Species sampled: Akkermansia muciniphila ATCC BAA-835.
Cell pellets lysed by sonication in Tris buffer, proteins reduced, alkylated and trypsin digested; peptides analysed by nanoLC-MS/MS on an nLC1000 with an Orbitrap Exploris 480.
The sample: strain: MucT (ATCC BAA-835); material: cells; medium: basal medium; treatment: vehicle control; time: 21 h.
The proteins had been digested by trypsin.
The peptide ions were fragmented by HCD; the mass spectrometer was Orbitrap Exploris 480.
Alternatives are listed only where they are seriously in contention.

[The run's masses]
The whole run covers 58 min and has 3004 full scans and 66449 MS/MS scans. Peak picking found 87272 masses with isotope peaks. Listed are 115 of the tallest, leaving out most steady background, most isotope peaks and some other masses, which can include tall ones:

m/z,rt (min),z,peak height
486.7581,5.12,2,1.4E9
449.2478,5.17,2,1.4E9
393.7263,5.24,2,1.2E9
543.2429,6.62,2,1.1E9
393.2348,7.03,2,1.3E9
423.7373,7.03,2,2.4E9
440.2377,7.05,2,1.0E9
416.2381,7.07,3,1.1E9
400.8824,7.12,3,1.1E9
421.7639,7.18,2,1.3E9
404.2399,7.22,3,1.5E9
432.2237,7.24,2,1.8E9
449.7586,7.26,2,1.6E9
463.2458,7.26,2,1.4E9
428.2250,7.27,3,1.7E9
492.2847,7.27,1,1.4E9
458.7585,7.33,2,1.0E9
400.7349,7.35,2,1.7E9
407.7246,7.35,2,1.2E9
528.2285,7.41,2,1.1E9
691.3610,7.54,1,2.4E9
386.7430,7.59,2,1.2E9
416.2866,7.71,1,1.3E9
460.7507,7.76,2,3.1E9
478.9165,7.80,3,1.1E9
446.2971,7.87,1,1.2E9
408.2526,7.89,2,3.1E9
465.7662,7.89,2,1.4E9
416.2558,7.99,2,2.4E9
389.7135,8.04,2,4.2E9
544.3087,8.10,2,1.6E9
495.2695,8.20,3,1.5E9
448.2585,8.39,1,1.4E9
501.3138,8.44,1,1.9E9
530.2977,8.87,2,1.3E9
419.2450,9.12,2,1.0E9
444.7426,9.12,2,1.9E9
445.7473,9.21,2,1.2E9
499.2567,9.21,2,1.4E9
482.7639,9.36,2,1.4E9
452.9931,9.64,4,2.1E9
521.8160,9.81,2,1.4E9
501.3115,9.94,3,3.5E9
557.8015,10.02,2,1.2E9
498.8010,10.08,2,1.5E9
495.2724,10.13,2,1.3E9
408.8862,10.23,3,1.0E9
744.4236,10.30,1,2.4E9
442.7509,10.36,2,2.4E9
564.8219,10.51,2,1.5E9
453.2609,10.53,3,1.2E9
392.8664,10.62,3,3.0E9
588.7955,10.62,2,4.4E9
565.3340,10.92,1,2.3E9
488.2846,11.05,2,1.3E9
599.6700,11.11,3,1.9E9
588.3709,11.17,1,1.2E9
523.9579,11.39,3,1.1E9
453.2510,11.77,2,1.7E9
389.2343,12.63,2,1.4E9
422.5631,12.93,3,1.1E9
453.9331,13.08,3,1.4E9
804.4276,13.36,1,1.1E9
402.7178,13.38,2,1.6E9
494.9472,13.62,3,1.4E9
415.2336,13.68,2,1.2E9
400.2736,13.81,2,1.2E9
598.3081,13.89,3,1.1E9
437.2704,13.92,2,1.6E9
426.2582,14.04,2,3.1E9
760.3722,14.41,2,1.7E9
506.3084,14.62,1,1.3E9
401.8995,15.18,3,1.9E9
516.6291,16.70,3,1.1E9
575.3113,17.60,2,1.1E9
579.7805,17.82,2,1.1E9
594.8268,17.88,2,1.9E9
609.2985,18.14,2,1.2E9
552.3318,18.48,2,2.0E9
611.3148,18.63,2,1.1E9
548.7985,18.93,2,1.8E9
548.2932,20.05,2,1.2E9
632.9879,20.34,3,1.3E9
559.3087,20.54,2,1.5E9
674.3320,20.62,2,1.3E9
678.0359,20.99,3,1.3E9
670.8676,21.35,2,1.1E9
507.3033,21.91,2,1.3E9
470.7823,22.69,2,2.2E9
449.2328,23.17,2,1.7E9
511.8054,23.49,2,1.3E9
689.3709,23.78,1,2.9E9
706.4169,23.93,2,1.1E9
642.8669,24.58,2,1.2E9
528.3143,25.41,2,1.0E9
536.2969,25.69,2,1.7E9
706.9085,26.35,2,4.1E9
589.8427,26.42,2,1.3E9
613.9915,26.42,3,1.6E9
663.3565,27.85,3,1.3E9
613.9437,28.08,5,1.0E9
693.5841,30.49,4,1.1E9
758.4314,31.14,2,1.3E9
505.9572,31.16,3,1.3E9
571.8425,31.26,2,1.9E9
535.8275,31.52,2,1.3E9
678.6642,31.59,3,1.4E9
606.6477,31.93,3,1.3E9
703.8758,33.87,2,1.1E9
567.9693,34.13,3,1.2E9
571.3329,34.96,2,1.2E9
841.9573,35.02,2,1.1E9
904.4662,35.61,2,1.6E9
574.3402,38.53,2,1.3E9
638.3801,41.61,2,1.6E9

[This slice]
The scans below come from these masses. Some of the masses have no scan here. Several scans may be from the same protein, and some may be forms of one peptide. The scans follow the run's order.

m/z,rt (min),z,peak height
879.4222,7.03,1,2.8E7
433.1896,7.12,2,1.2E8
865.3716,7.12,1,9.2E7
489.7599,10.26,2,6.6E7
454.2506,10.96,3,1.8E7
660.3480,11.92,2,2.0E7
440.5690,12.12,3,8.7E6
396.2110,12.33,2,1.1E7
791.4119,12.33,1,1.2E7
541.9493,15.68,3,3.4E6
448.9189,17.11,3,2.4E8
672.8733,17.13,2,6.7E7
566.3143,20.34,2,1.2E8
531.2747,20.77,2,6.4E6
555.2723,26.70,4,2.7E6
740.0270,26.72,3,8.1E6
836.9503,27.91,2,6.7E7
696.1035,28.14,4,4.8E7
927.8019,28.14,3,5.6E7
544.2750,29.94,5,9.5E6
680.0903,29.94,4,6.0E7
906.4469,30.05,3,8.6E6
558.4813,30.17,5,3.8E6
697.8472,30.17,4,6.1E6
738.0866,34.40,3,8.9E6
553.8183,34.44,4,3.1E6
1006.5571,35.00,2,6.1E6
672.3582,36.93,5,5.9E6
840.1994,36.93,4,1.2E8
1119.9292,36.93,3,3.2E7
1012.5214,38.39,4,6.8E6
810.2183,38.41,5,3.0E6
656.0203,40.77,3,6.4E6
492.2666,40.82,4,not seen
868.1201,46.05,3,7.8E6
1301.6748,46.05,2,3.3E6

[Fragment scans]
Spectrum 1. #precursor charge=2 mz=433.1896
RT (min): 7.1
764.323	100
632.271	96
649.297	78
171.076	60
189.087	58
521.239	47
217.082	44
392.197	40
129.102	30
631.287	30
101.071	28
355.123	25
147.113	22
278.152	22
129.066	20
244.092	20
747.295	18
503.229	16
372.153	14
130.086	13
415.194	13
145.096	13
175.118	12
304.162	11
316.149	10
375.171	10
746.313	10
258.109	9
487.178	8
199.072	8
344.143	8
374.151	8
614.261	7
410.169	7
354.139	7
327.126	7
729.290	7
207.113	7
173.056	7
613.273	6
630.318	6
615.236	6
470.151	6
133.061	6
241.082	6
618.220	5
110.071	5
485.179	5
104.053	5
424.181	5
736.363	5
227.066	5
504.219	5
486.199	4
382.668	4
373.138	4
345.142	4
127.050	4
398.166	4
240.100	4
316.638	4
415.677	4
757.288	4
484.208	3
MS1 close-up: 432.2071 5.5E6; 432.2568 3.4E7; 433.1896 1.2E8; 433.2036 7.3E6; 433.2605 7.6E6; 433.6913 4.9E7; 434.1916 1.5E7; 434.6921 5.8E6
Putative peptide: TDQENMK
How sure: 99%
From: General substrate transporter (Amuc_0419, B2UNE5)
Annotation: y1 = 147.113, y2 = 278.152, y3 = 392.197, y4 = 521.239, y5 = 649.297, y6 = 764.323, y6^2+ = 382.668, b2 = 217.082, b3 = 345.142, y1-H2O = 129.102, y1-NH3 = 130.086, y3-NH3 = 375.171, y4-H2O = 503.229, y5-H2O = 631.287, y5-NH3 = 632.271, y5-H2O^2+ = 316.149, y5-NH3^2+ = 316.638, y6-H2O = 746.313, y6-NH3 = 747.295, y6-NH3^2+ = 374.151, b2-H2O = 199.072, a2 = 189.087, precursor-H2O^2+ = 424.181, internal QE-H2O = 240.100, internal DQ = 244.092, internal QE = 258.109, internal QEN-H2O = 354.139, internal DQE-H2O = 355.123, internal QEN = 372.153, internal DQE = 373.138, internal DQEN = 487.178, immonium Q = 101.071, immonium M = 104.053

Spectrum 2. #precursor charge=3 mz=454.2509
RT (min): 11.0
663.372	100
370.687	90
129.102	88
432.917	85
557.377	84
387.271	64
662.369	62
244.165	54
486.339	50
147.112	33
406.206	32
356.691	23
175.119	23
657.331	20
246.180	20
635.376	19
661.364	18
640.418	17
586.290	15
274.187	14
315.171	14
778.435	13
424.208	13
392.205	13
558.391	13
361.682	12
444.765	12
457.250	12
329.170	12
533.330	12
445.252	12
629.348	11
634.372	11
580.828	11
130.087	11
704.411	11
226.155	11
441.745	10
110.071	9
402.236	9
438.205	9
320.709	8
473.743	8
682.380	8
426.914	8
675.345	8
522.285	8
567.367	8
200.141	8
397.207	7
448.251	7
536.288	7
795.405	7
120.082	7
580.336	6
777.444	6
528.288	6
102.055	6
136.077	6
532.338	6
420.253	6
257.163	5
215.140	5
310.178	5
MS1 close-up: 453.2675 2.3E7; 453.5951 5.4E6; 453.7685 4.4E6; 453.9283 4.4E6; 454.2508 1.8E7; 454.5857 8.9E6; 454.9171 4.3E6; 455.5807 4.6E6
Putative peptide: GRKDEAM[Oxidation]AVLVR
How sure: 99%
From: General substrate transporter (Amuc_0419, B2UNE5)
Annotation: y1 = 175.119, y2 = 274.187, y3 = 387.271, y4 = 486.339, y5 = 557.377, y6 = 704.411, b4 = 457.250, b5 = 586.290, b6 = 657.331, b6^2+ = 329.170, b8^2+ = 438.205, y2-NH3 = 257.163, y6-CH4SO = 640.418, precursor-CH4SO^3+ = 432.917, precursor-H2O^3+ = 448.251, immonium E = 102.055

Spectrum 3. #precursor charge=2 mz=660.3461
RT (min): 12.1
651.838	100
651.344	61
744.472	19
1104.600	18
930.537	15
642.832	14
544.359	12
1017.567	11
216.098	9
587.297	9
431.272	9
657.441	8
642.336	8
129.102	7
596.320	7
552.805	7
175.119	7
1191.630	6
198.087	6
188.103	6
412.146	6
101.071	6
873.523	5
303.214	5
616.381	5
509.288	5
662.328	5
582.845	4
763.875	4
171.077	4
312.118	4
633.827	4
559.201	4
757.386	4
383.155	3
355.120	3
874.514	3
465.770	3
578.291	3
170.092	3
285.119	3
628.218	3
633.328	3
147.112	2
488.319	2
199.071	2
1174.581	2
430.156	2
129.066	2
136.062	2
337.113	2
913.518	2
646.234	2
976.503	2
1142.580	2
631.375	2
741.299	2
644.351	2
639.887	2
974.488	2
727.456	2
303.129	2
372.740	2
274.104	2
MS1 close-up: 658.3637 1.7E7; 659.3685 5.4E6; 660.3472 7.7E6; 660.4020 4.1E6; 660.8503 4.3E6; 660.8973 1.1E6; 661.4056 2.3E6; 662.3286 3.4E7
Putative peptide: QSSSGESLLQRK
How sure: 90%
From: General substrate transporter (Amuc_0419, B2UNE5)
Annotation: y1 = 147.112, y2 = 303.214, y3 = 431.272, y4 = 544.359, y5 = 657.441, y6 = 744.472, y6^2+ = 372.740, y7 = 873.523, y8 = 930.537, y8^2+ = 465.770, y9 = 1017.567, y9^2+ = 509.288, y10 = 1104.600, y10^2+ = 552.805, y11 = 1191.630, y11^2+ = 596.320, b2 = 216.098, b3 = 303.129, b11^2+ = 587.297, y1-H2O = 129.102, y8-NH3 = 913.518, b2-H2O = 198.087, b2-NH3 = 199.071, b3-H2O = 285.119, b5-NH3 = 430.156, b6-NH3 = 559.201, b7-NH3 = 646.234, b11-H2O^2+ = 578.291, a1 = 101.071, a2 = 188.103, precursor-H2O^2+ = 651.344, precursor-NH3^2+ = 651.838, internal SGE = 274.104

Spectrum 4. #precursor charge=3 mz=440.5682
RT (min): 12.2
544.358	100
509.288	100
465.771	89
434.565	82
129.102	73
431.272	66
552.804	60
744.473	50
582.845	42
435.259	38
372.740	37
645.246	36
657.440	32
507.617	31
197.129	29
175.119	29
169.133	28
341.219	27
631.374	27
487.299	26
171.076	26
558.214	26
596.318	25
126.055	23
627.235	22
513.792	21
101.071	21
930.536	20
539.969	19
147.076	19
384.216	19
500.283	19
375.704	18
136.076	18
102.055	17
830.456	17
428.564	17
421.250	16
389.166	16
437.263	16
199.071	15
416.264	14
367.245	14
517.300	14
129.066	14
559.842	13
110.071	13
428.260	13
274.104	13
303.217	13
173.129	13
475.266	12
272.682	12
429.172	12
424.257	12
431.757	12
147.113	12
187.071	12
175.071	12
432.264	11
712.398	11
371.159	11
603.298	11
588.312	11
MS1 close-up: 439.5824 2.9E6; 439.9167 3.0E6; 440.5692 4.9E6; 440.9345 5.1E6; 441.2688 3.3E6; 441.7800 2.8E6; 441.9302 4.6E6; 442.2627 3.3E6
Same neutral mass as scan 3, in a different charge state and at about the same time. Shared peaks include that scan's y5, y6, y6^2+, y8, y8^2+, y9^2+, y10^2+ and y11^2+.
Putative peptide: QSSSGESLLQRK
How sure: 99%
From: General substrate transporter (Amuc_0419, B2UNE5)
Annotation: y1 = 147.113, y2 = 303.217, y3 = 431.272, y4 = 544.358, y4^2+ = 272.682, y5 = 657.440, y6 = 744.473, y6^2+ = 372.740, y7^2+ = 437.263, y8 = 930.536, y8^2+ = 465.771, y9^2+ = 509.288, y10^2+ = 552.804, y11^2+ = 596.318, y1-H2O = 129.102, y7-H2O^2+ = 428.260, y9-H2O^2+ = 500.283, b2-NH3 = 199.071, b5-H2O = 429.172, b6-H2O = 558.214, b7-H2O = 645.246, a1 = 101.071, precursor-H2O^3+ = 434.565, internal SS-CO = 147.076, internal SS = 175.071, internal GE = 187.071, internal SGE = 274.104, immonium E = 102.055

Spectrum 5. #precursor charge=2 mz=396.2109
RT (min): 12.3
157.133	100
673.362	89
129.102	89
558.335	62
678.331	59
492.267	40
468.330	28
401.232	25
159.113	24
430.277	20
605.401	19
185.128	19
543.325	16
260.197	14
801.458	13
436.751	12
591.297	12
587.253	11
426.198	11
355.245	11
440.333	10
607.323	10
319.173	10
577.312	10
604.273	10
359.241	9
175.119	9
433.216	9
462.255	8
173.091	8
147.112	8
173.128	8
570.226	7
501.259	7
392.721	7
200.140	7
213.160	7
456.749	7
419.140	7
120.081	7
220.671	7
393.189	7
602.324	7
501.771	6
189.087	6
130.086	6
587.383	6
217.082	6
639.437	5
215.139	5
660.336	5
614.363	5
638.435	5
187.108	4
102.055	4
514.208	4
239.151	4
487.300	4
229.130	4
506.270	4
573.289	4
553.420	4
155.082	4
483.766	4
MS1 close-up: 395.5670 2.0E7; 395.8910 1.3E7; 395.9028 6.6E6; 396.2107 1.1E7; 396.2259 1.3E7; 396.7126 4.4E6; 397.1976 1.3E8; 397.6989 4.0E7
Putative peptide: ISESDLK
How sure: 90%
From: Redoxin domain protein (Amuc_2173, B2UPV2)
Annotation: y1 = 147.112, y2 = 260.197, y4 = 462.255, y5 = 591.297, y6 = 678.331, y1-H2O = 129.102, y1-NH3 = 130.086, y5-H2O = 573.289, a2 = 173.128, immonium E = 102.055
Probably co-isolated: VRVIIGNNGSR, charge 3, m/z 395.57; its peaks: y1 = 175.119, y3 = 319.173, b3 = 355.245, y4 = 433.216, b4 = 468.330, b6 = 638.435

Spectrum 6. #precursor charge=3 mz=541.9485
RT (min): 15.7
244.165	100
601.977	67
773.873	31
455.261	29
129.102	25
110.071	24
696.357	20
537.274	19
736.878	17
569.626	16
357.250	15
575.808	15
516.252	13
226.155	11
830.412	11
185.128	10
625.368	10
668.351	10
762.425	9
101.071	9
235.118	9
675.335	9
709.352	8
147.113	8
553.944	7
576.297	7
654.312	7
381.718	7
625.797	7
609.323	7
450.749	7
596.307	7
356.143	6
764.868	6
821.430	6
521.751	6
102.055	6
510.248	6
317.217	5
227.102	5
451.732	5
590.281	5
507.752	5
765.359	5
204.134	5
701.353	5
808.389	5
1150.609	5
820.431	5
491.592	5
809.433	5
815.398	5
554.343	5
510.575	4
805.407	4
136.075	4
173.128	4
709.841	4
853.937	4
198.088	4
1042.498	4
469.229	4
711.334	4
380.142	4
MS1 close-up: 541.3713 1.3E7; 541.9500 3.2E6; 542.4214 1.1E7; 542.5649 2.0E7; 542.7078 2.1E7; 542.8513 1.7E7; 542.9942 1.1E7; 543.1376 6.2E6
Putative peptide: TRKDAENLSYELGK
How sure: 90%
From: DNA 3'-5' helicase (Amuc_1075, B2UR16)
Annotation: y1 = 147.113, y2 = 204.134, y3 = 317.217, y5 = 609.323, y6 = 696.357, y7 = 809.433, b6 = 701.353, b7 = 815.398, b11^2+ = 654.312, y1-H2O = 129.102, y12-NH3^2+ = 675.335, immonium E = 102.055, immonium Y = 136.075

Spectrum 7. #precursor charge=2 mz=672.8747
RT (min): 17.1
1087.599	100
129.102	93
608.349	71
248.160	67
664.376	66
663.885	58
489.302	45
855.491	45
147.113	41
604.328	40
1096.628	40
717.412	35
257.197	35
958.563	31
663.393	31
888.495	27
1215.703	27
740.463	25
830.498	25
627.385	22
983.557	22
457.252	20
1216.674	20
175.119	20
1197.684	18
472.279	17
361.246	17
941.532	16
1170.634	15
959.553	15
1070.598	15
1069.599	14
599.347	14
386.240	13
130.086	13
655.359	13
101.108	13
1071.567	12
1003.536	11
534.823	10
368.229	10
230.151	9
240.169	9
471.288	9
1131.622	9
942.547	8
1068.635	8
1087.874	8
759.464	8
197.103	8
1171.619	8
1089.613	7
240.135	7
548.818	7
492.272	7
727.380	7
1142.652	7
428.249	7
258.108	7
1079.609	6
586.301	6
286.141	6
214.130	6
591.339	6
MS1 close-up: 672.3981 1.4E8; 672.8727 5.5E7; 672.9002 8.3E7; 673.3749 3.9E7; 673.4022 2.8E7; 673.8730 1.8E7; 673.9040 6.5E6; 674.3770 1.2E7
Relative to scan 2, the neutral mass is about 16.00 Da lighter. Shared peaks include that scan's b4, b5 and y1.
Putative peptide: GRKDEAMAVLVR
How sure: 90%
From: General substrate transporter (Amuc_0419, B2UNE5)
Annotation: y1 = 175.119, y7 = 759.464, y8 = 888.495, y9 = 1003.536, y10 = 1131.622, b2 = 214.130, b4 = 457.252, b5 = 586.301, b10 = 1071.567, b11 = 1170.634, b2-NH3 = 197.103, immonium K = 101.108
Probably co-isolated: KKEQLIDQLTK, charge 2, m/z 672.40; its peaks: y1 = 147.113, y2 = 248.160, b2 = 257.197, y3 = 361.246, b3 = 386.240, y4 = 489.302, y5 = 604.328, b5 = 627.385, y6 = 717.412, b6 = 740.463, y7 = 830.498, b7 = 855.491, y8 = 958.563, b8 = 983.557, y9 = 1087.599, b10 = 1197.684, y10 = 1215.703

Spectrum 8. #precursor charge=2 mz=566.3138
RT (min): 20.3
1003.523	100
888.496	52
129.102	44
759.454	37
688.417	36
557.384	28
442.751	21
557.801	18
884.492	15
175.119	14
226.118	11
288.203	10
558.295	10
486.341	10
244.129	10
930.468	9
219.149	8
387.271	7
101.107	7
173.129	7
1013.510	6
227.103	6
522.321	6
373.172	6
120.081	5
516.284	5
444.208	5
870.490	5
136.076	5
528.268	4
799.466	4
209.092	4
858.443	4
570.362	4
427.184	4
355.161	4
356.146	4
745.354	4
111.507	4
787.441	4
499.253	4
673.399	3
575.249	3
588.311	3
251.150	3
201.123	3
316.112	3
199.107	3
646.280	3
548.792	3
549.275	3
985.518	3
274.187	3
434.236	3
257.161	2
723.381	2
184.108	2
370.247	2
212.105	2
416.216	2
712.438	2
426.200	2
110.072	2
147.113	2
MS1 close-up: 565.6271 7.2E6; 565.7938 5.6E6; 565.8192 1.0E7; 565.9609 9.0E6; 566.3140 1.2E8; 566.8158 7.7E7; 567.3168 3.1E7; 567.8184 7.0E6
Against scan 7, the neutral mass is about 213.12 Da lighter. Recurring here: scan 7's y1, y7, y8 and y9. Moved by the same mass: that scan's b4 to 244.129 (b2 here), b5 to 373.172 (b3 here), b10 to 858.443 (b8 here).
Putative peptide: KDEAMAVLVR
How sure: 99%
From: General substrate transporter (Amuc_0419, B2UNE5)
Annotation: y1 = 175.119, y2 = 274.187, y3 = 387.271, y4 = 486.341, y6 = 688.417, y7 = 759.454, y8 = 888.496, y9 = 1003.523, b2 = 244.129, b3 = 373.172, b4 = 444.208, b5 = 575.249, b6 = 646.280, b7 = 745.354, b8 = 858.443, y2-NH3 = 257.161, y3-NH3 = 370.247, y8-H2O = 870.490, y9-H2O = 985.518, b2-H2O = 226.118, b2-NH3 = 227.103, b3-H2O = 355.161, b3-NH3 = 356.146, b4-H2O = 426.200, b4-NH3 = 427.184, a1 = 101.107, a4 = 416.216, precursor-NH3^2+ = 557.801, internal DEA = 316.112

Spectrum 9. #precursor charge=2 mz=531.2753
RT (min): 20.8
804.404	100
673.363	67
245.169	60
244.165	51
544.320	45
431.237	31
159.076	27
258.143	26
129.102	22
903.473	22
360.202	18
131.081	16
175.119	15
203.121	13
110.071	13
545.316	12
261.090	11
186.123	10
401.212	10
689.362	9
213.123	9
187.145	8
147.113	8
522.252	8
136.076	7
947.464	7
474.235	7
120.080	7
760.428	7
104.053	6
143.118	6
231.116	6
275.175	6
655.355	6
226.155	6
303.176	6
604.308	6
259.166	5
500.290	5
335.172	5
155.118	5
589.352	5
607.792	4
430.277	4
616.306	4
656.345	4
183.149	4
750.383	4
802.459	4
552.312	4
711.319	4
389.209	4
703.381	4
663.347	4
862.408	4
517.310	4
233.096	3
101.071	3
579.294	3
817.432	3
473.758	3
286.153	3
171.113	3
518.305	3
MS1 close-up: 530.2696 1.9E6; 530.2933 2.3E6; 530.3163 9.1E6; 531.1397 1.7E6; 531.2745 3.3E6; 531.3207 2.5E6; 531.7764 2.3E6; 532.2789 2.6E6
Putative peptide: SAVMELAGQR
How sure: 99%
From: DNA 3'-5' helicase (Amuc_1075, B2UR16)
Annotation: y1 = 175.119, y2 = 303.176, y3 = 360.202, y4 = 431.237, y5 = 544.320, y6 = 673.363, y7 = 804.404, y8 = 903.473, b2 = 159.076, b3 = 258.143, y2-NH3 = 286.153, y6-H2O = 655.355, a2 = 131.081, internal AV-CO = 143.118, internal AV = 171.113, internal VM-CO = 203.121, internal VM = 231.116, internal ME-CO = 233.096, internal ME = 261.090, immonium Q = 101.071, immonium M = 104.053

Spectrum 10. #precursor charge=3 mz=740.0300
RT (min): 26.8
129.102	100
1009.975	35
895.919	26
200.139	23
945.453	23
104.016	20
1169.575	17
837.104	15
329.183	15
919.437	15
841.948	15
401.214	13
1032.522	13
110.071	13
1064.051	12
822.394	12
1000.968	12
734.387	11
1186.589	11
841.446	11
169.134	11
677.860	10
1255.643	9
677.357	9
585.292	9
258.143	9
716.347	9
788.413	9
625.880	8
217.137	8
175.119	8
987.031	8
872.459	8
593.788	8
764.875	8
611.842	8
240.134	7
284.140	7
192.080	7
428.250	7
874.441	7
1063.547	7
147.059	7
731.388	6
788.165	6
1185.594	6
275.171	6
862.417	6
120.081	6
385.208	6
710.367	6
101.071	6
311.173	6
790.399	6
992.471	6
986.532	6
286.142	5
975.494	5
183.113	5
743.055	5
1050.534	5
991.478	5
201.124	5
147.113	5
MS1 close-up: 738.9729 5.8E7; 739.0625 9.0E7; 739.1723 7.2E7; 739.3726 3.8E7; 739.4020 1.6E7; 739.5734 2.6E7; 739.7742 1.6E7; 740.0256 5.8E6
Putative peptide: AKEVFDEMVHIEEEEKQK
How sure: 99%
From: General substrate transporter (Amuc_0419, B2UNE5)
Annotation: y1 = 147.113, y2 = 275.171, y6 = 790.399, y7 = 919.437, y8 = 1032.522, y9 = 1169.575, y9^2+ = 585.292, y12^2+ = 764.875, y13^2+ = 822.394, y14^2+ = 895.919, y15^2+ = 945.453, y16^2+ = 1009.975, y17^3+ = 716.347, b2 = 200.139, b3 = 329.183, b4 = 428.250, b10^2+ = 593.788, y1-H2O = 129.102, y2-NH3 = 258.143, y16-H2O^2+ = 1000.968, b2-NH3 = 183.113, b3-H2O = 311.173, immonium Q = 101.071, immonium H = 110.071, immonium F = 120.081

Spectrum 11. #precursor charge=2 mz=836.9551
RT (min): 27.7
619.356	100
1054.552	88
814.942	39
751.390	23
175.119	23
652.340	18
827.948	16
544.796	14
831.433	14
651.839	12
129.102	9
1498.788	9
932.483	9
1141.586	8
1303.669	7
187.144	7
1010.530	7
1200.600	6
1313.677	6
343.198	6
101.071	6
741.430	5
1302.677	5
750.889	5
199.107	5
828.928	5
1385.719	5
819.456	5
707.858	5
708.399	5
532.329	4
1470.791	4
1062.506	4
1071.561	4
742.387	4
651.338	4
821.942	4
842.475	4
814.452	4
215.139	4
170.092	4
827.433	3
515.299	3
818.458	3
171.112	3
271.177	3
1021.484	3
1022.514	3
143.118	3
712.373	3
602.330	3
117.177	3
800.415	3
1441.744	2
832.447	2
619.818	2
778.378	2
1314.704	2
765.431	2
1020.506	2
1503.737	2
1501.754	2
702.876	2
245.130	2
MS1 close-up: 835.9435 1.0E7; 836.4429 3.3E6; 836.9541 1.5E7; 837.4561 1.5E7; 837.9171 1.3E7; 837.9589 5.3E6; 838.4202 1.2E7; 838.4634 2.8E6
Putative peptide: TLQLERTPDSPFIR
How sure: 99%
From: General substrate transporter (Amuc_0419, B2UNE5)
Annotation: y1 = 175.119, y4 = 532.329, y5 = 619.356, y7 = 831.433, y8 = 932.483, y9^2+ = 544.796, b2 = 215.139, b3 = 343.198, b6 = 741.430, b7 = 842.475, b9 = 1054.552, b10 = 1141.586, b11^2+ = 619.818, b12 = 1385.719, b13 = 1498.788, y2-NH3 = 271.177, y4-NH3 = 515.299, y5-NH3 = 602.330, y9-NH3 = 1071.561, y10-NH3 = 1200.600, y11-NH3 = 1313.677, y12-NH3 = 1441.744, a2 = 187.144, a13 = 1470.791, precursor-H2O^2+ = 827.948, internal TP-CO = 171.112, internal TP = 199.107, internal PF = 245.130, immonium Q = 101.071

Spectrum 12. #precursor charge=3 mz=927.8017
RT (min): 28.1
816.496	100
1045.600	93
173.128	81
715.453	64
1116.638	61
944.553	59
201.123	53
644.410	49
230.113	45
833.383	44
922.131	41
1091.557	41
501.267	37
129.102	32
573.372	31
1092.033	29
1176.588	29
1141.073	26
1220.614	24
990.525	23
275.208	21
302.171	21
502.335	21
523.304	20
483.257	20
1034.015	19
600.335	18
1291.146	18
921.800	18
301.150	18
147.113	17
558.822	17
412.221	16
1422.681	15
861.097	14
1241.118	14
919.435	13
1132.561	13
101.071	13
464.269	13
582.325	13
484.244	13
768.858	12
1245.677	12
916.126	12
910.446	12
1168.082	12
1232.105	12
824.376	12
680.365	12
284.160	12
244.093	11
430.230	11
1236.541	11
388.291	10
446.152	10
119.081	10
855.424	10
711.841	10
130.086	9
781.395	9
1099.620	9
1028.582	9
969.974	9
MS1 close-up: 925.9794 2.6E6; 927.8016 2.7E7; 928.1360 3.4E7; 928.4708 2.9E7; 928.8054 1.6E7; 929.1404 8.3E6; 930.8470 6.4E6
Putative peptide: SLTQAVDKFTESDNEATQTAAANLKK
How sure: 99%
From: Redoxin domain protein (Amuc_2173, B2UPV2)
Annotation: y1 = 147.113, y2 = 275.208, y3 = 388.291, y4 = 502.335, y5 = 573.372, y6 = 644.410, y7 = 715.453, y8 = 816.496, y9 = 944.553, y10 = 1045.600, y10^2+ = 523.304, y11 = 1116.638, y11^2+ = 558.822, y12 = 1245.677, y13^2+ = 680.365, y15^2+ = 781.395, y18^2+ = 969.974, y19^2+ = 1034.015, y21^2+ = 1141.073, y22^2+ = 1176.588, y24^2+ = 1291.146, y24^3+ = 861.097, b2 = 201.123, b3 = 302.171, b4 = 430.230, b5 = 501.267, b6 = 600.335, b9 = 990.525, b11 = 1220.614, b13 = 1422.681, b13^2+ = 711.841, b14^2+ = 768.858, b15^2+ = 833.383, y1-H2O = 129.102, y1-NH3 = 130.086, y9-NH3^2+ = 464.269, y10-NH3 = 1028.582, y11-NH3 = 1099.620, y21-NH3^2+ = 1132.561, y22-NH3^2+ = 1168.082, y23-NH3^2+ = 1232.105, b3-H2O = 284.160, b4-H2O = 412.221, b5-H2O = 483.257, b5-NH3 = 484.244, b6-H2O = 582.325, b15-H2O^2+ = 824.376, a2 = 173.128, precursor-H2O^3+ = 921.800, precursor-NH3^3+ = 922.131, internal TQ = 230.113, internal NE = 244.093, internal TQA = 301.150, internal ESDN = 446.152, immonium Q = 101.071

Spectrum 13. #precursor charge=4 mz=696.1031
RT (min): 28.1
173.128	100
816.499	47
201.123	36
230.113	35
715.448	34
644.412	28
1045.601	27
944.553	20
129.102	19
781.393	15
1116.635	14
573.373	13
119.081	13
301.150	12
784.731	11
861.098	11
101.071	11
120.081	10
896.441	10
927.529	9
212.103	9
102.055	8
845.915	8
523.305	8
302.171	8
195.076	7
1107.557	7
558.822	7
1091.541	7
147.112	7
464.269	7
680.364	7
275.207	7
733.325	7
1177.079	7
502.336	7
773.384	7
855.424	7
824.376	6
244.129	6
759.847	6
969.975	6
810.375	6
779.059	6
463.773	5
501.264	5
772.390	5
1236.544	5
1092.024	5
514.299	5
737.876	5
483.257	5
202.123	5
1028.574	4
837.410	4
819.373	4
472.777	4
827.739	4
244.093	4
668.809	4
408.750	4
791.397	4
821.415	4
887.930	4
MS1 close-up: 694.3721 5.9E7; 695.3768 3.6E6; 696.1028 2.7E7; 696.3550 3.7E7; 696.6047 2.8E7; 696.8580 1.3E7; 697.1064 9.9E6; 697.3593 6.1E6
The same neutral mass as scan 12, at another charge and at about the same time. Recurring here: scan 12's y10, y10^2+, y11, y11^2+, y13^2+, y15^2+, y18^2+ and y24^3+.
Putative peptide: SLTQAVDKFTESDNEATQTAAANLKK
How sure: 99%
From: Redoxin domain protein (Amuc_2173, B2UPV2)
Annotation: y1 = 147.112, y2 = 275.207, y4 = 502.336, y5 = 573.373, y6 = 644.412, y7 = 715.448, y8 = 816.499, y8^2+ = 408.750, y9 = 944.553, y9^2+ = 472.777, y10 = 1045.601, y10^2+ = 523.305, y11 = 1116.635, y11^2+ = 558.822, y13^2+ = 680.364, y14^2+ = 737.876, y15^2+ = 781.393, y16^2+ = 845.915, y17^2+ = 896.441, y18^2+ = 969.975, y20^2+ = 1091.541, y22^3+ = 784.731, y24^3+ = 861.098, b2 = 201.123, b3 = 302.171, b5 = 501.264, y1-H2O = 129.102, y9-NH3 = 927.529, y9-H2O^2+ = 463.773, y9-NH3^2+ = 464.269, y10-NH3 = 1028.574, y10-H2O^2+ = 514.299, y15-H2O^2+ = 772.390, y16-NH3^2+ = 837.410, y17-NH3^2+ = 887.930, b5-H2O = 483.257, b14-H2O^2+ = 759.847, b15-H2O^2+ = 824.376, a2 = 173.128, internal TQ-H2O = 212.103, internal TQ = 230.113, internal NE = 244.093, internal DK = 244.129, internal TQA = 301.150, immonium Q = 101.071, immonium E = 102.055, immonium F = 120.081

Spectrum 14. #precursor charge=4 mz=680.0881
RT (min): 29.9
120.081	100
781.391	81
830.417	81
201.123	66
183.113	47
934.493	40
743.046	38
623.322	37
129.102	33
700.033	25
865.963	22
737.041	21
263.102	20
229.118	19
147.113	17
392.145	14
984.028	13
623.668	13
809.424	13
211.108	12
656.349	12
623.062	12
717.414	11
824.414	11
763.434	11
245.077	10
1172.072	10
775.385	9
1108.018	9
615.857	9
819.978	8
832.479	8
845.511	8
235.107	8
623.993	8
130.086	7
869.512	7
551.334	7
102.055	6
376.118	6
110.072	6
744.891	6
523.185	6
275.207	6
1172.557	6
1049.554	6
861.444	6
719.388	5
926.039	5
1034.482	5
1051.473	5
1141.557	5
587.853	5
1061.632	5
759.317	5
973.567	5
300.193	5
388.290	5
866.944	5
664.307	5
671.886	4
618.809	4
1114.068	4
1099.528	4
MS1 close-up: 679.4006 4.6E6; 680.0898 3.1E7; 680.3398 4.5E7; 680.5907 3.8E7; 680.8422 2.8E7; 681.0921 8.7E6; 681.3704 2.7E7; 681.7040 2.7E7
Putative peptide: EVFDEMVHIEEEEKQKAEELKK
How sure: 99%
From: General substrate transporter (Amuc_0419, B2UNE5)
Annotation: y1 = 147.113, y2 = 275.207, y3 = 388.290, y6 = 717.414, y7 = 845.511, y8 = 973.567, y9^2+ = 551.334, y10^2+ = 615.857, y12^2+ = 744.891, y13^2+ = 809.424, y14^2+ = 865.963, y15^2+ = 934.493, y16^2+ = 984.028, y16^3+ = 656.349, y17^2+ = 1049.554, y17^3+ = 700.033, y18^2+ = 1114.068, y18^3+ = 743.046, y19^3+ = 781.391, y20^3+ = 830.417, y20^4+ = 623.062, b2 = 229.118, y1-H2O = 129.102, y1-NH3 = 130.086, b2-H2O = 211.108, a1 = 102.055, a2 = 201.123, internal FD-CO = 235.107, internal DE = 245.077, internal FD = 263.102, internal DEM = 376.118, internal FDE = 392.145, internal FDEM = 523.185, immonium H = 110.072, immonium F = 120.081

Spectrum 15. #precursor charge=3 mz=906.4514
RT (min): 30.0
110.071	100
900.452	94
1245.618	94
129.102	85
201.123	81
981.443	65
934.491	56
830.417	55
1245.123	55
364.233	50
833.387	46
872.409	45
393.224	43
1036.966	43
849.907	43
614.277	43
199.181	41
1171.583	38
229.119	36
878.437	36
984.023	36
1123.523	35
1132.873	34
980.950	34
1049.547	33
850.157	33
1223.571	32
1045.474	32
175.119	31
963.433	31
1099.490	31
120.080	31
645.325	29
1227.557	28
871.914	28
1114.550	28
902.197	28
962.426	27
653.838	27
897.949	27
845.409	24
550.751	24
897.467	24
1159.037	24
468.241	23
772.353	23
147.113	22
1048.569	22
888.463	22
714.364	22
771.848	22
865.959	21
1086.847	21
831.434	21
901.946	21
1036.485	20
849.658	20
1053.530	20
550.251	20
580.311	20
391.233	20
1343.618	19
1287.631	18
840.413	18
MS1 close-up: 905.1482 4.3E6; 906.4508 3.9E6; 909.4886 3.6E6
The same neutral mass as scan 14, in a different charge state and at about the same time. Shared peaks include that scan's b2, y1, y14^2+, y15^2+, y16^2+, y17^2+ and y20^3+.
Putative peptide: EVFDEMVHIEEEEKQKAEELKK
How sure: 90%
From: General substrate transporter (Amuc_0419, B2UNE5)
Annotation: y1 = 147.113, y14^2+ = 865.959, y15^2+ = 934.491, y16^2+ = 984.023, y17^2+ = 1049.547, y19^2+ = 1171.583, y20^2+ = 1245.123, y20^3+ = 830.417, b2 = 229.119, b17^2+ = 1036.485, y1-H2O = 129.102, a2 = 201.123, precursor-H2O^3+ = 900.452, immonium H = 110.071, immonium F = 120.080, y20^2+ M+1 = 1245.618

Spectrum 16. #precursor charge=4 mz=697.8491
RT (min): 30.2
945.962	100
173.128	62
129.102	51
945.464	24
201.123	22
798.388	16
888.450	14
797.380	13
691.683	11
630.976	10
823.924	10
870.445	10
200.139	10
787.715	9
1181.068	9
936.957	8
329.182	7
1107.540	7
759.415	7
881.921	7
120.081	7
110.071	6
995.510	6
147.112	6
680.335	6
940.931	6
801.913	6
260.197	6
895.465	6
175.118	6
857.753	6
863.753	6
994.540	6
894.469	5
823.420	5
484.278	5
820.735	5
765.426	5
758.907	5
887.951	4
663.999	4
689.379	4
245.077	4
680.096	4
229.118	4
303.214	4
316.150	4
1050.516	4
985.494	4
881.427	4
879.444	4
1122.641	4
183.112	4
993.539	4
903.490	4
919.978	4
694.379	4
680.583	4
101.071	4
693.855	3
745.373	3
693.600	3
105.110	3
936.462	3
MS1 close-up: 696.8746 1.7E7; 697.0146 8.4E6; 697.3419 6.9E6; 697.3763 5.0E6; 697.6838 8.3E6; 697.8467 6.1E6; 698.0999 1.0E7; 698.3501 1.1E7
Against scan 10, the neutral mass is about 570.30 Da heavier. The peaks in common include that scan's b2, b3 and y1. Shifted by that mass, divided by the ion's charge: that scan's y9^2+ to 870.445 (y14^2+ here), y13^2+ to 1107.540 (y18^2+ here), y14^2+ to 1181.068 (y19^2+ here).
Putative peptide: AKEVFDEMVHIEEEEKQKAEELK
How sure: 99%
From: General substrate transporter (Amuc_0419, B2UNE5)
Annotation: y1 = 147.112, y2 = 260.197, y12^2+ = 745.373, y13^2+ = 801.913, y14^2+ = 870.445, y15^2+ = 919.978, y16^2+ = 985.494, y18^2+ = 1107.540, y19^2+ = 1181.068, y19^3+ = 787.715, y20^3+ = 820.735, y21^3+ = 863.753, b2 = 200.139, b3 = 329.182, b22^3+ = 881.427, y1-H2O = 129.102, b2-NH3 = 183.112, immonium Q = 101.071, immonium H = 110.071, immonium F = 120.081
Probably co-isolated: TVDEECYKKVEAYLDRK, charge 3, m/z 697.01; its peaks: b2 = 201.123, y2 = 303.214, b3 = 316.150, y6 = 765.426, y7 = 894.469, y8 = 993.539

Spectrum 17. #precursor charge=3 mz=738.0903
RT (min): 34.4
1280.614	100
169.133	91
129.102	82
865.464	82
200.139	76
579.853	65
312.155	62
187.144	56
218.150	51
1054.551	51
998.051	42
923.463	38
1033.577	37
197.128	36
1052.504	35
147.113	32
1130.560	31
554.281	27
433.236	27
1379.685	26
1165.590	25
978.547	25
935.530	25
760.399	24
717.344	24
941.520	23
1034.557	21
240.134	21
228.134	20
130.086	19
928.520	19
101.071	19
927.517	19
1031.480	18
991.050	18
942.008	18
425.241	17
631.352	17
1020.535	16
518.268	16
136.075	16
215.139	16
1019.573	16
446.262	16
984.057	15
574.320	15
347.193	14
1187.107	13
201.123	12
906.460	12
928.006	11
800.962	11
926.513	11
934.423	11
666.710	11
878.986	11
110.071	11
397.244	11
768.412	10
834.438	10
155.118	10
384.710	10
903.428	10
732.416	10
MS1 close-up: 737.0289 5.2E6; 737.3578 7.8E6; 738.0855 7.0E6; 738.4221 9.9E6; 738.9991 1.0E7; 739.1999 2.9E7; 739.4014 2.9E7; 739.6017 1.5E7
Putative peptide: TLQLERTPDSPFIRNLLAK
How sure: 90%
From: General substrate transporter (Amuc_0419, B2UNE5)
Annotation: y1 = 147.113, y2 = 218.150, y10^2+ = 579.853, y15^2+ = 878.986, y16^2+ = 935.530, y17^3+ = 666.710, b2 = 215.139, b9 = 1054.551, b16^2+ = 941.520, b17^2+ = 998.051, b18^2+ = 1033.577, y1-H2O = 129.102, y1-NH3 = 130.086, y2-H2O = 200.139, y2-NH3 = 201.123, y17-NH3^2+ = 991.050, b2-H2O = 197.128, a2 = 187.144, precursor-NH3^3+ = 732.416, immonium Q = 101.071
Probably co-isolated: NIGYLTDVHPKDAPGEKPSAPIADLILPHLGANTR, charge 5, m/z 739.00; its peaks: b2 = 228.134, y5 = 518.268, y6 = 631.352, y7 = 768.412, y8 = 865.464, y9 = 978.547

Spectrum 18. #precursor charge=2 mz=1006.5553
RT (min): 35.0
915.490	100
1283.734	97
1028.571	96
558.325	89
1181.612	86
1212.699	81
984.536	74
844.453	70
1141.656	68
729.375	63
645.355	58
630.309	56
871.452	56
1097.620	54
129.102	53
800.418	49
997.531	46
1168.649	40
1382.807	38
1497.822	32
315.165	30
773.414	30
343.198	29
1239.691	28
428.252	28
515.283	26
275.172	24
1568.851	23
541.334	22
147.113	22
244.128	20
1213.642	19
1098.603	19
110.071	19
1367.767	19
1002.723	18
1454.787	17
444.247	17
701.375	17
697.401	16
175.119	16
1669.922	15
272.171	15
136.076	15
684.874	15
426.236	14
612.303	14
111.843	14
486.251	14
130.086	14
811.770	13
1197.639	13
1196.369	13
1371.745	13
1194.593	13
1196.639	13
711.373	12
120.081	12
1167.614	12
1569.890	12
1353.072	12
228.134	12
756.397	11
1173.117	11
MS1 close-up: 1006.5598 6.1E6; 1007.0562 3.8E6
Putative peptide: KDVTADVAALLAAQSPSVQK
How sure: 99%
From: General substrate transporter (Amuc_0419, B2UNE5)
Annotation: y1 = 147.113, y2 = 275.172, y5 = 558.325, y6 = 645.355, y7 = 773.414, y8 = 844.453, y9 = 915.490, y10 = 1028.571, y11 = 1141.656, y12 = 1212.699, y13 = 1283.734, y14 = 1382.807, y15 = 1497.822, y16 = 1568.851, y17 = 1669.922, b2 = 244.128, b3 = 343.198, b4 = 444.247, b5 = 515.283, b6 = 630.309, b7 = 729.375, b8 = 800.418, b9 = 871.452, b10 = 984.536, b11 = 1097.620, b12 = 1168.649, b13 = 1239.691, b14 = 1367.767, b15 = 1454.787, y1-H2O = 129.102, y1-NH3 = 130.086, y7-NH3 = 756.397, b4-H2O = 426.236, b6-H2O = 612.303, b7-H2O = 711.373, internal VQ = 228.134, internal SVQ = 315.165

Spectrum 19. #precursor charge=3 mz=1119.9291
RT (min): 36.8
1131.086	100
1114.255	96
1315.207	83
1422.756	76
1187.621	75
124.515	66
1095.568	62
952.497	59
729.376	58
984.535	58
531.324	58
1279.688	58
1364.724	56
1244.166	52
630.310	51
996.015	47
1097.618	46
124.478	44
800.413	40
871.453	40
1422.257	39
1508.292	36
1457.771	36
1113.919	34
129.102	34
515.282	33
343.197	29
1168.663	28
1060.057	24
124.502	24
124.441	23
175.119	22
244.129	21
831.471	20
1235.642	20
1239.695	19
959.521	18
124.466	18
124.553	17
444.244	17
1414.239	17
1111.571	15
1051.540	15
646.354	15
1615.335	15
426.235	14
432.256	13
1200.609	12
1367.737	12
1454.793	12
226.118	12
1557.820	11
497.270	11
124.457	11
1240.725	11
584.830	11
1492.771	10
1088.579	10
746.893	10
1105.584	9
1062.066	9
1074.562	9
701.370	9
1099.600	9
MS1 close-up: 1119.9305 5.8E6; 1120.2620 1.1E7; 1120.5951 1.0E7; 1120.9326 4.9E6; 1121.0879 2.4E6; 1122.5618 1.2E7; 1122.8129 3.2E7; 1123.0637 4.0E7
Compared with scan 18, this peptide measures about 1345.67 Da heavier. Recurring here: scan 18's b7, b8, b9, b10, b11, b12, b13 and b15. Moved by the same mass: that scan's y1 to 1492.771 (y13 here).
Putative peptide: KDVTADVAALLAAQSPSVQKEFEQGKDVGSIR
How sure: 99%
From: General substrate transporter (Amuc_0419, B2UNE5)
Annotation: y1 = 175.119, y4 = 432.256, y5 = 531.324, y6 = 646.354, y8 = 831.471, y9 = 959.521, y10 = 1088.579, y11 = 1235.642, y13 = 1492.771, y13^2+ = 746.893, y17^2+ = 952.497, y18^2+ = 996.015, y19^2+ = 1060.057, y20^2+ = 1095.568, y21^2+ = 1131.086, y22^2+ = 1187.621, y23^2+ = 1244.166, y24^2+ = 1279.688, y25^2+ = 1315.207, y26^2+ = 1364.724, y27^2+ = 1422.257, y28^2+ = 1457.771, y29^2+ = 1508.292, y30^2+ = 1557.820, y31^2+ = 1615.335, b2 = 244.129, b3 = 343.197, b4 = 444.244, b5 = 515.282, b6 = 630.310, b7 = 729.376, b8 = 800.413, b9 = 871.453, b10 = 984.535, b11 = 1097.618, b12 = 1168.663, b12^2+ = 584.830, b13 = 1239.695, b14 = 1367.737, b15 = 1454.793, b21^2+ = 1062.066, b27^2+ = 1414.239, y19-NH3^2+ = 1051.540, b2-H2O = 226.118, b4-H2O = 426.235, b5-H2O = 497.270, precursor-H2O^3+ = 1113.919, precursor-NH3^3+ = 1114.255, y27^2+ M+1 = 1422.756

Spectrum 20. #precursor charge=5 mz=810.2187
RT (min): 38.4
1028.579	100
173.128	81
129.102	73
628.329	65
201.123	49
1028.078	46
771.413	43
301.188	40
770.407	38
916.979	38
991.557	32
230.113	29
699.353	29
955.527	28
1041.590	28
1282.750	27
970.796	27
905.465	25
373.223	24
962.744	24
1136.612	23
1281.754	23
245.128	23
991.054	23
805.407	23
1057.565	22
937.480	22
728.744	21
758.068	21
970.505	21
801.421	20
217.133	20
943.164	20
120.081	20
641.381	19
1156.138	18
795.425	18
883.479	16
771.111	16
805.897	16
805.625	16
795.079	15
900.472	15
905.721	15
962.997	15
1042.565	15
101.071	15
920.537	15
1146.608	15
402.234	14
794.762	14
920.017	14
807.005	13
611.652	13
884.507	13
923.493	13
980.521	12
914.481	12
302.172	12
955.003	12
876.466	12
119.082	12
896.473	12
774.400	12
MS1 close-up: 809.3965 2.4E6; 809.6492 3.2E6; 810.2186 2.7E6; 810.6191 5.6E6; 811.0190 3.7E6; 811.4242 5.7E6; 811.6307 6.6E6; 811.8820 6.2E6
Compared with scan 13, this peptide measures about 1265.67 Da heavier. Recurring here: that scan's b2 and b3. Shifted by that mass, divided by the ion's charge: that scan's y8^2+ to 1041.590 (y21^2+ here), y10^2+ to 1156.138 (y23^2+ here).
Putative peptide: SLTQAVDKFTESDNEATQTAAANLKKNLSSLAAPETPGK
How sure: 90%
From: Redoxin domain protein (Amuc_2173, B2UPV2)
Annotation: y3 = 301.188, y4 = 402.234, y6 = 628.329, y8 = 770.407, y9 = 883.479, y10 = 970.505, y11 = 1057.565, y17^2+ = 884.507, y18^2+ = 920.017, y19^2+ = 955.527, y20^2+ = 991.054, y21^2+ = 1041.590, y23^2+ = 1156.138, y24^3+ = 794.762, y28^3+ = 943.164, b2 = 201.123, b3 = 302.172, y1-H2O = 129.102, a2 = 173.128, immonium Q = 101.071, immonium F = 120.081, y20^2+ M+1 = 991.557

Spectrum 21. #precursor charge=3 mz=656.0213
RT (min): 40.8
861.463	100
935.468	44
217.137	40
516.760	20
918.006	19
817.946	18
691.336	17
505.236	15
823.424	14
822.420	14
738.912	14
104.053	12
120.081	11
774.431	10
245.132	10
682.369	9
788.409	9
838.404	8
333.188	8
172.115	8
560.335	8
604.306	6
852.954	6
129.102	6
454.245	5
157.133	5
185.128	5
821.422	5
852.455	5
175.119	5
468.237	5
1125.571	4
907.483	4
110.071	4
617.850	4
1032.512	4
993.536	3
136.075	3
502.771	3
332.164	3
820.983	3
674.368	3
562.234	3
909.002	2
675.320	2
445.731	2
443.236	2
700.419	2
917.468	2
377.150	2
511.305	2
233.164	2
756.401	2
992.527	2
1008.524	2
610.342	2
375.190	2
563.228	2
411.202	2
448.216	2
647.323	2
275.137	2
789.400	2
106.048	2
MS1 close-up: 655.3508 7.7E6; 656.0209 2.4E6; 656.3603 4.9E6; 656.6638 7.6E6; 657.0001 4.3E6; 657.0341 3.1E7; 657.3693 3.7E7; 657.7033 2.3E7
Putative peptide: MLSSALEDTLRLFGKER
How sure: 99%
From: DNA 3'-5' helicase (Amuc_1075, B2UR16)
Annotation: y1 = 175.119, y9^2+ = 560.335, y10^2+ = 617.850, y11^2+ = 682.369, y12^2+ = 738.912, y13^2+ = 774.431, y14^2+ = 817.946, y15^2+ = 861.463, y16^2+ = 918.006, b2 = 245.132, b3 = 332.164, y15-H2O^2+ = 852.455, y15-NH3^2+ = 852.954, y16-H2O^2+ = 909.002, a2 = 217.137, internal AL-CO = 157.133, internal AL = 185.128, immonium M = 104.053, immonium F = 120.081
Probably co-isolated: FILHYNFPPFSVGDTGR, charge 3, m/z 656.33; its peaks: y3 = 333.188, y4 = 448.216, y5 = 505.236, b4 = 511.305, y6 = 604.306, b5 = 674.368, y7 = 691.336, b6 = 788.409, y8 = 838.404, y10 = 1032.512

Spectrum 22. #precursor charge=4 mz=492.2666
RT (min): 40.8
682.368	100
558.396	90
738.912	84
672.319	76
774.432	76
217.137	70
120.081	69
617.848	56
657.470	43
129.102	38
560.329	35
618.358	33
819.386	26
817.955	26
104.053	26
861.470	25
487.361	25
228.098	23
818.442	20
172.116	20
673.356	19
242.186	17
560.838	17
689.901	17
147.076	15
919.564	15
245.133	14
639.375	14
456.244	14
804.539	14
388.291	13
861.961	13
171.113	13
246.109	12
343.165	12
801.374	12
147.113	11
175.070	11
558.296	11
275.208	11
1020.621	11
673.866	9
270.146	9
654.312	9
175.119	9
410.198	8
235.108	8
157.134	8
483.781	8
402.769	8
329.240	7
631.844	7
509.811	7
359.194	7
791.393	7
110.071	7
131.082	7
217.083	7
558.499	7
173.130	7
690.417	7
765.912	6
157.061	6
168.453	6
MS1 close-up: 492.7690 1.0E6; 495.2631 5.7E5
The same neutral mass as scan 21, at another charge and at about the same time. Recurring here: scan 21's y1, y9^2+, y10^2+, y11^2+, y12^2+, y13^2+, y14^2+ and y15^2+.
Putative peptide: MLSSALEDTLRLFGKER
How sure: 99%
From: DNA 3'-5' helicase (Amuc_1075, B2UR16)
Annotation: y1 = 175.119, y8^2+ = 509.811, y9^2+ = 560.329, y10^2+ = 617.848, y11^2+ = 682.368, y12^2+ = 738.912, y13^2+ = 774.432, y14^2+ = 817.955, y15^2+ = 861.470, b2 = 245.133, y11-H2O^2+ = 673.356, y11-NH3^2+ = 673.866, y13-NH3^2+ = 765.912, a2 = 217.137, internal SS-CO = 147.076, internal SS-H2O = 157.061, internal SS = 175.070, internal DT = 217.083, internal SSA-H2O = 228.098, internal SSA = 246.109, internal LSSA = 359.194, immonium M = 104.053, immonium F = 120.081

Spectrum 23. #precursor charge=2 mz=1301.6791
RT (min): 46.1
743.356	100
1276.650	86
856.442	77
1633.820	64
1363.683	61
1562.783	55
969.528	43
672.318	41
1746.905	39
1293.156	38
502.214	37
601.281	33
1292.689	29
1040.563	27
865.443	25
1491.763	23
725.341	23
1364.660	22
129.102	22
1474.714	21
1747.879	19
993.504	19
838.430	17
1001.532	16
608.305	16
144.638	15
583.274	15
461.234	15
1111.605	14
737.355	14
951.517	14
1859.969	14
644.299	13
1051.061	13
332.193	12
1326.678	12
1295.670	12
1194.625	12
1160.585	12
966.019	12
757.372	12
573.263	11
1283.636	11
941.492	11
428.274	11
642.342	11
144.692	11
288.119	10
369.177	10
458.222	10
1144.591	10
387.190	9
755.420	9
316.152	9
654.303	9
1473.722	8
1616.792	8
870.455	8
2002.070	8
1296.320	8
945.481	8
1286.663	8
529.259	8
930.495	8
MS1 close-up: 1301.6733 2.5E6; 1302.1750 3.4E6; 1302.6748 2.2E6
Putative peptide: DVTADVAALLAAQSPSVQKEFEQGK
How sure: 99%
From: General substrate transporter (Amuc_0419, B2UNE5)
Annotation: y3 = 332.193, y4 = 461.234, y5 = 608.305, y6 = 737.355, y7 = 865.443, y8 = 993.504, y11 = 1276.650, y12 = 1363.683, y13 = 1491.763, y14 = 1562.783, y15 = 1633.820, y16 = 1746.905, y17 = 1859.969, y17^2+ = 930.495, y18^2+ = 966.019, y19 = 2002.070, y19^2+ = 1001.532, y20^2+ = 1051.061, y23^2+ = 1194.625, b3 = 316.152, b4 = 387.190, b5 = 502.214, b6 = 601.281, b7 = 672.318, b8 = 743.356, b9 = 856.442, b10 = 969.528, b11 = 1040.563, b12 = 1111.605, b14 = 1326.678, y1-H2O = 129.102, y13-H2O = 1473.722, y13-NH3 = 1474.714, y15-NH3 = 1616.792, b4-H2O = 369.177, b6-H2O = 583.274, b7-H2O = 654.303, b8-H2O = 725.341, b9-H2O = 838.430, b10-H2O = 951.517, precursor-H2O^2+ = 1292.689, precursor-NH3^2+ = 1293.156, internal TAD = 288.119

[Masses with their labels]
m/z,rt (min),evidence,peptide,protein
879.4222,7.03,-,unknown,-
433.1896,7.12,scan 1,TDQENMK,General substrate transporter (B2UNE5)
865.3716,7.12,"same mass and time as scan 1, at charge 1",TDQENMK,General substrate transporter (B2UNE5)
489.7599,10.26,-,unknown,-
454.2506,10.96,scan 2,GRKDEAM[Oxidation]AVLVR,General substrate transporter (B2UNE5)
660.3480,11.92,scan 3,QSSSGESLLQRK,General substrate transporter (B2UNE5)
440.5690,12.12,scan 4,QSSSGESLLQRK,General substrate transporter (B2UNE5)
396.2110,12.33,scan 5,ISESDLK,Redoxin domain protein (B2UPV2)
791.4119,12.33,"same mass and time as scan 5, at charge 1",ISESDLK,Redoxin domain protein (B2UPV2)
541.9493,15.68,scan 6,TRKDAENLSYELGK,DNA 3'-5' helicase (B2UR16)
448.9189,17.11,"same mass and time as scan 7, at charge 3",GRKDEAMAVLVR,General substrate transporter (B2UNE5)
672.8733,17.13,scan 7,GRKDEAMAVLVR,General substrate transporter (B2UNE5)
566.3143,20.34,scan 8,KDEAMAVLVR,General substrate transporter (B2UNE5)
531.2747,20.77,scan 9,SAVMELAGQR,DNA 3'-5' helicase (B2UR16)
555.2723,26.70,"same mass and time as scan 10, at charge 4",AKEVFDEMVHIEEEEKQK,General substrate transporter (B2UNE5)
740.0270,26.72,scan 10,AKEVFDEMVHIEEEEKQK,General substrate transporter (B2UNE5)
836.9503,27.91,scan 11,TLQLERTPDSPFIR,General substrate transporter (B2UNE5)
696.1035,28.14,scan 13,SLTQAVDKFTESDNEATQTAAANLKK,Redoxin domain protein (B2UPV2)
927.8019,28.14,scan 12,SLTQAVDKFTESDNEATQTAAANLKK,Redoxin domain protein (B2UPV2)
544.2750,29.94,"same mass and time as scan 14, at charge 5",EVFDEMVHIEEEEKQKAEELKK,General substrate transporter (B2UNE5)
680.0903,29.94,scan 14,EVFDEMVHIEEEEKQKAEELKK,General substrate transporter (B2UNE5)
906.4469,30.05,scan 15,EVFDEMVHIEEEEKQKAEELKK,General substrate transporter (B2UNE5)
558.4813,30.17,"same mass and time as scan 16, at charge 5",AKEVFDEMVHIEEEEKQKAEELK,General substrate transporter (B2UNE5)
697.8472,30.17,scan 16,AKEVFDEMVHIEEEEKQKAEELK,General substrate transporter (B2UNE5)
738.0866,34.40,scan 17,TLQLERTPDSPFIRNLLAK,General substrate transporter (B2UNE5)
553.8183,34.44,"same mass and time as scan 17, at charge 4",TLQLERTPDSPFIRNLLAK,General substrate transporter (B2UNE5)
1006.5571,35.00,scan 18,KDVTADVAALLAAQSPSVQK,General substrate transporter (B2UNE5)
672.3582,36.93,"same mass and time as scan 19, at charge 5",KDVTADVAALLAAQSPSVQKEFEQGKDVGSIR,General substrate transporter (B2UNE5)
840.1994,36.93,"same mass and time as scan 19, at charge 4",KDVTADVAALLAAQSPSVQKEFEQGKDVGSIR,General substrate transporter (B2UNE5)
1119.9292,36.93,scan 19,KDVTADVAALLAAQSPSVQKEFEQGKDVGSIR,General substrate transporter (B2UNE5)
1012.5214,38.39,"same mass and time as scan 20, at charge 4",SLTQAVDKFTESDNEATQTAAANLKKNLSSLAAPETPGK,Redoxin domain protein (B2UPV2)
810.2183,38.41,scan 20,SLTQAVDKFTESDNEATQTAAANLKKNLSSLAAPETPGK,Redoxin domain protein (B2UPV2)
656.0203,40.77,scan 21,MLSSALEDTLRLFGKER,DNA 3'-5' helicase (B2UR16)
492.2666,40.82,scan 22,MLSSALEDTLRLFGKER,DNA 3'-5' helicase (B2UR16)
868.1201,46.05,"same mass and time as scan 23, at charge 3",DVTADVAALLAAQSPSVQKEFEQGK,General substrate transporter (B2UNE5)
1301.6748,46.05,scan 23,DVTADVAALLAAQSPSVQKEFEQGK,General substrate transporter (B2UNE5)

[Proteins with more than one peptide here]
- Scans 1, 2, 3, 4, 7, 8, 10, 11, 14, 15, 16, 17, 18, 19 and 23: 12 peptides of General substrate transporter (Amuc_0419, B2UNE5). These scans cover residues 2-8, 226-237, 244-279 and 377-427 of its 653 residues.
- Scans 5, 12, 13 and 20: 3 peptides of Redoxin domain protein (Amuc_2173, B2UPV2). These scans cover residues 291-336 of its 336 residues.
- Scans 6, 9, 21 and 22: 3 peptides of DNA 3'-5' helicase (Amuc_1075, B2UR16). These scans cover residues 1-17, 239-252 and 569-578 of its 632 residues.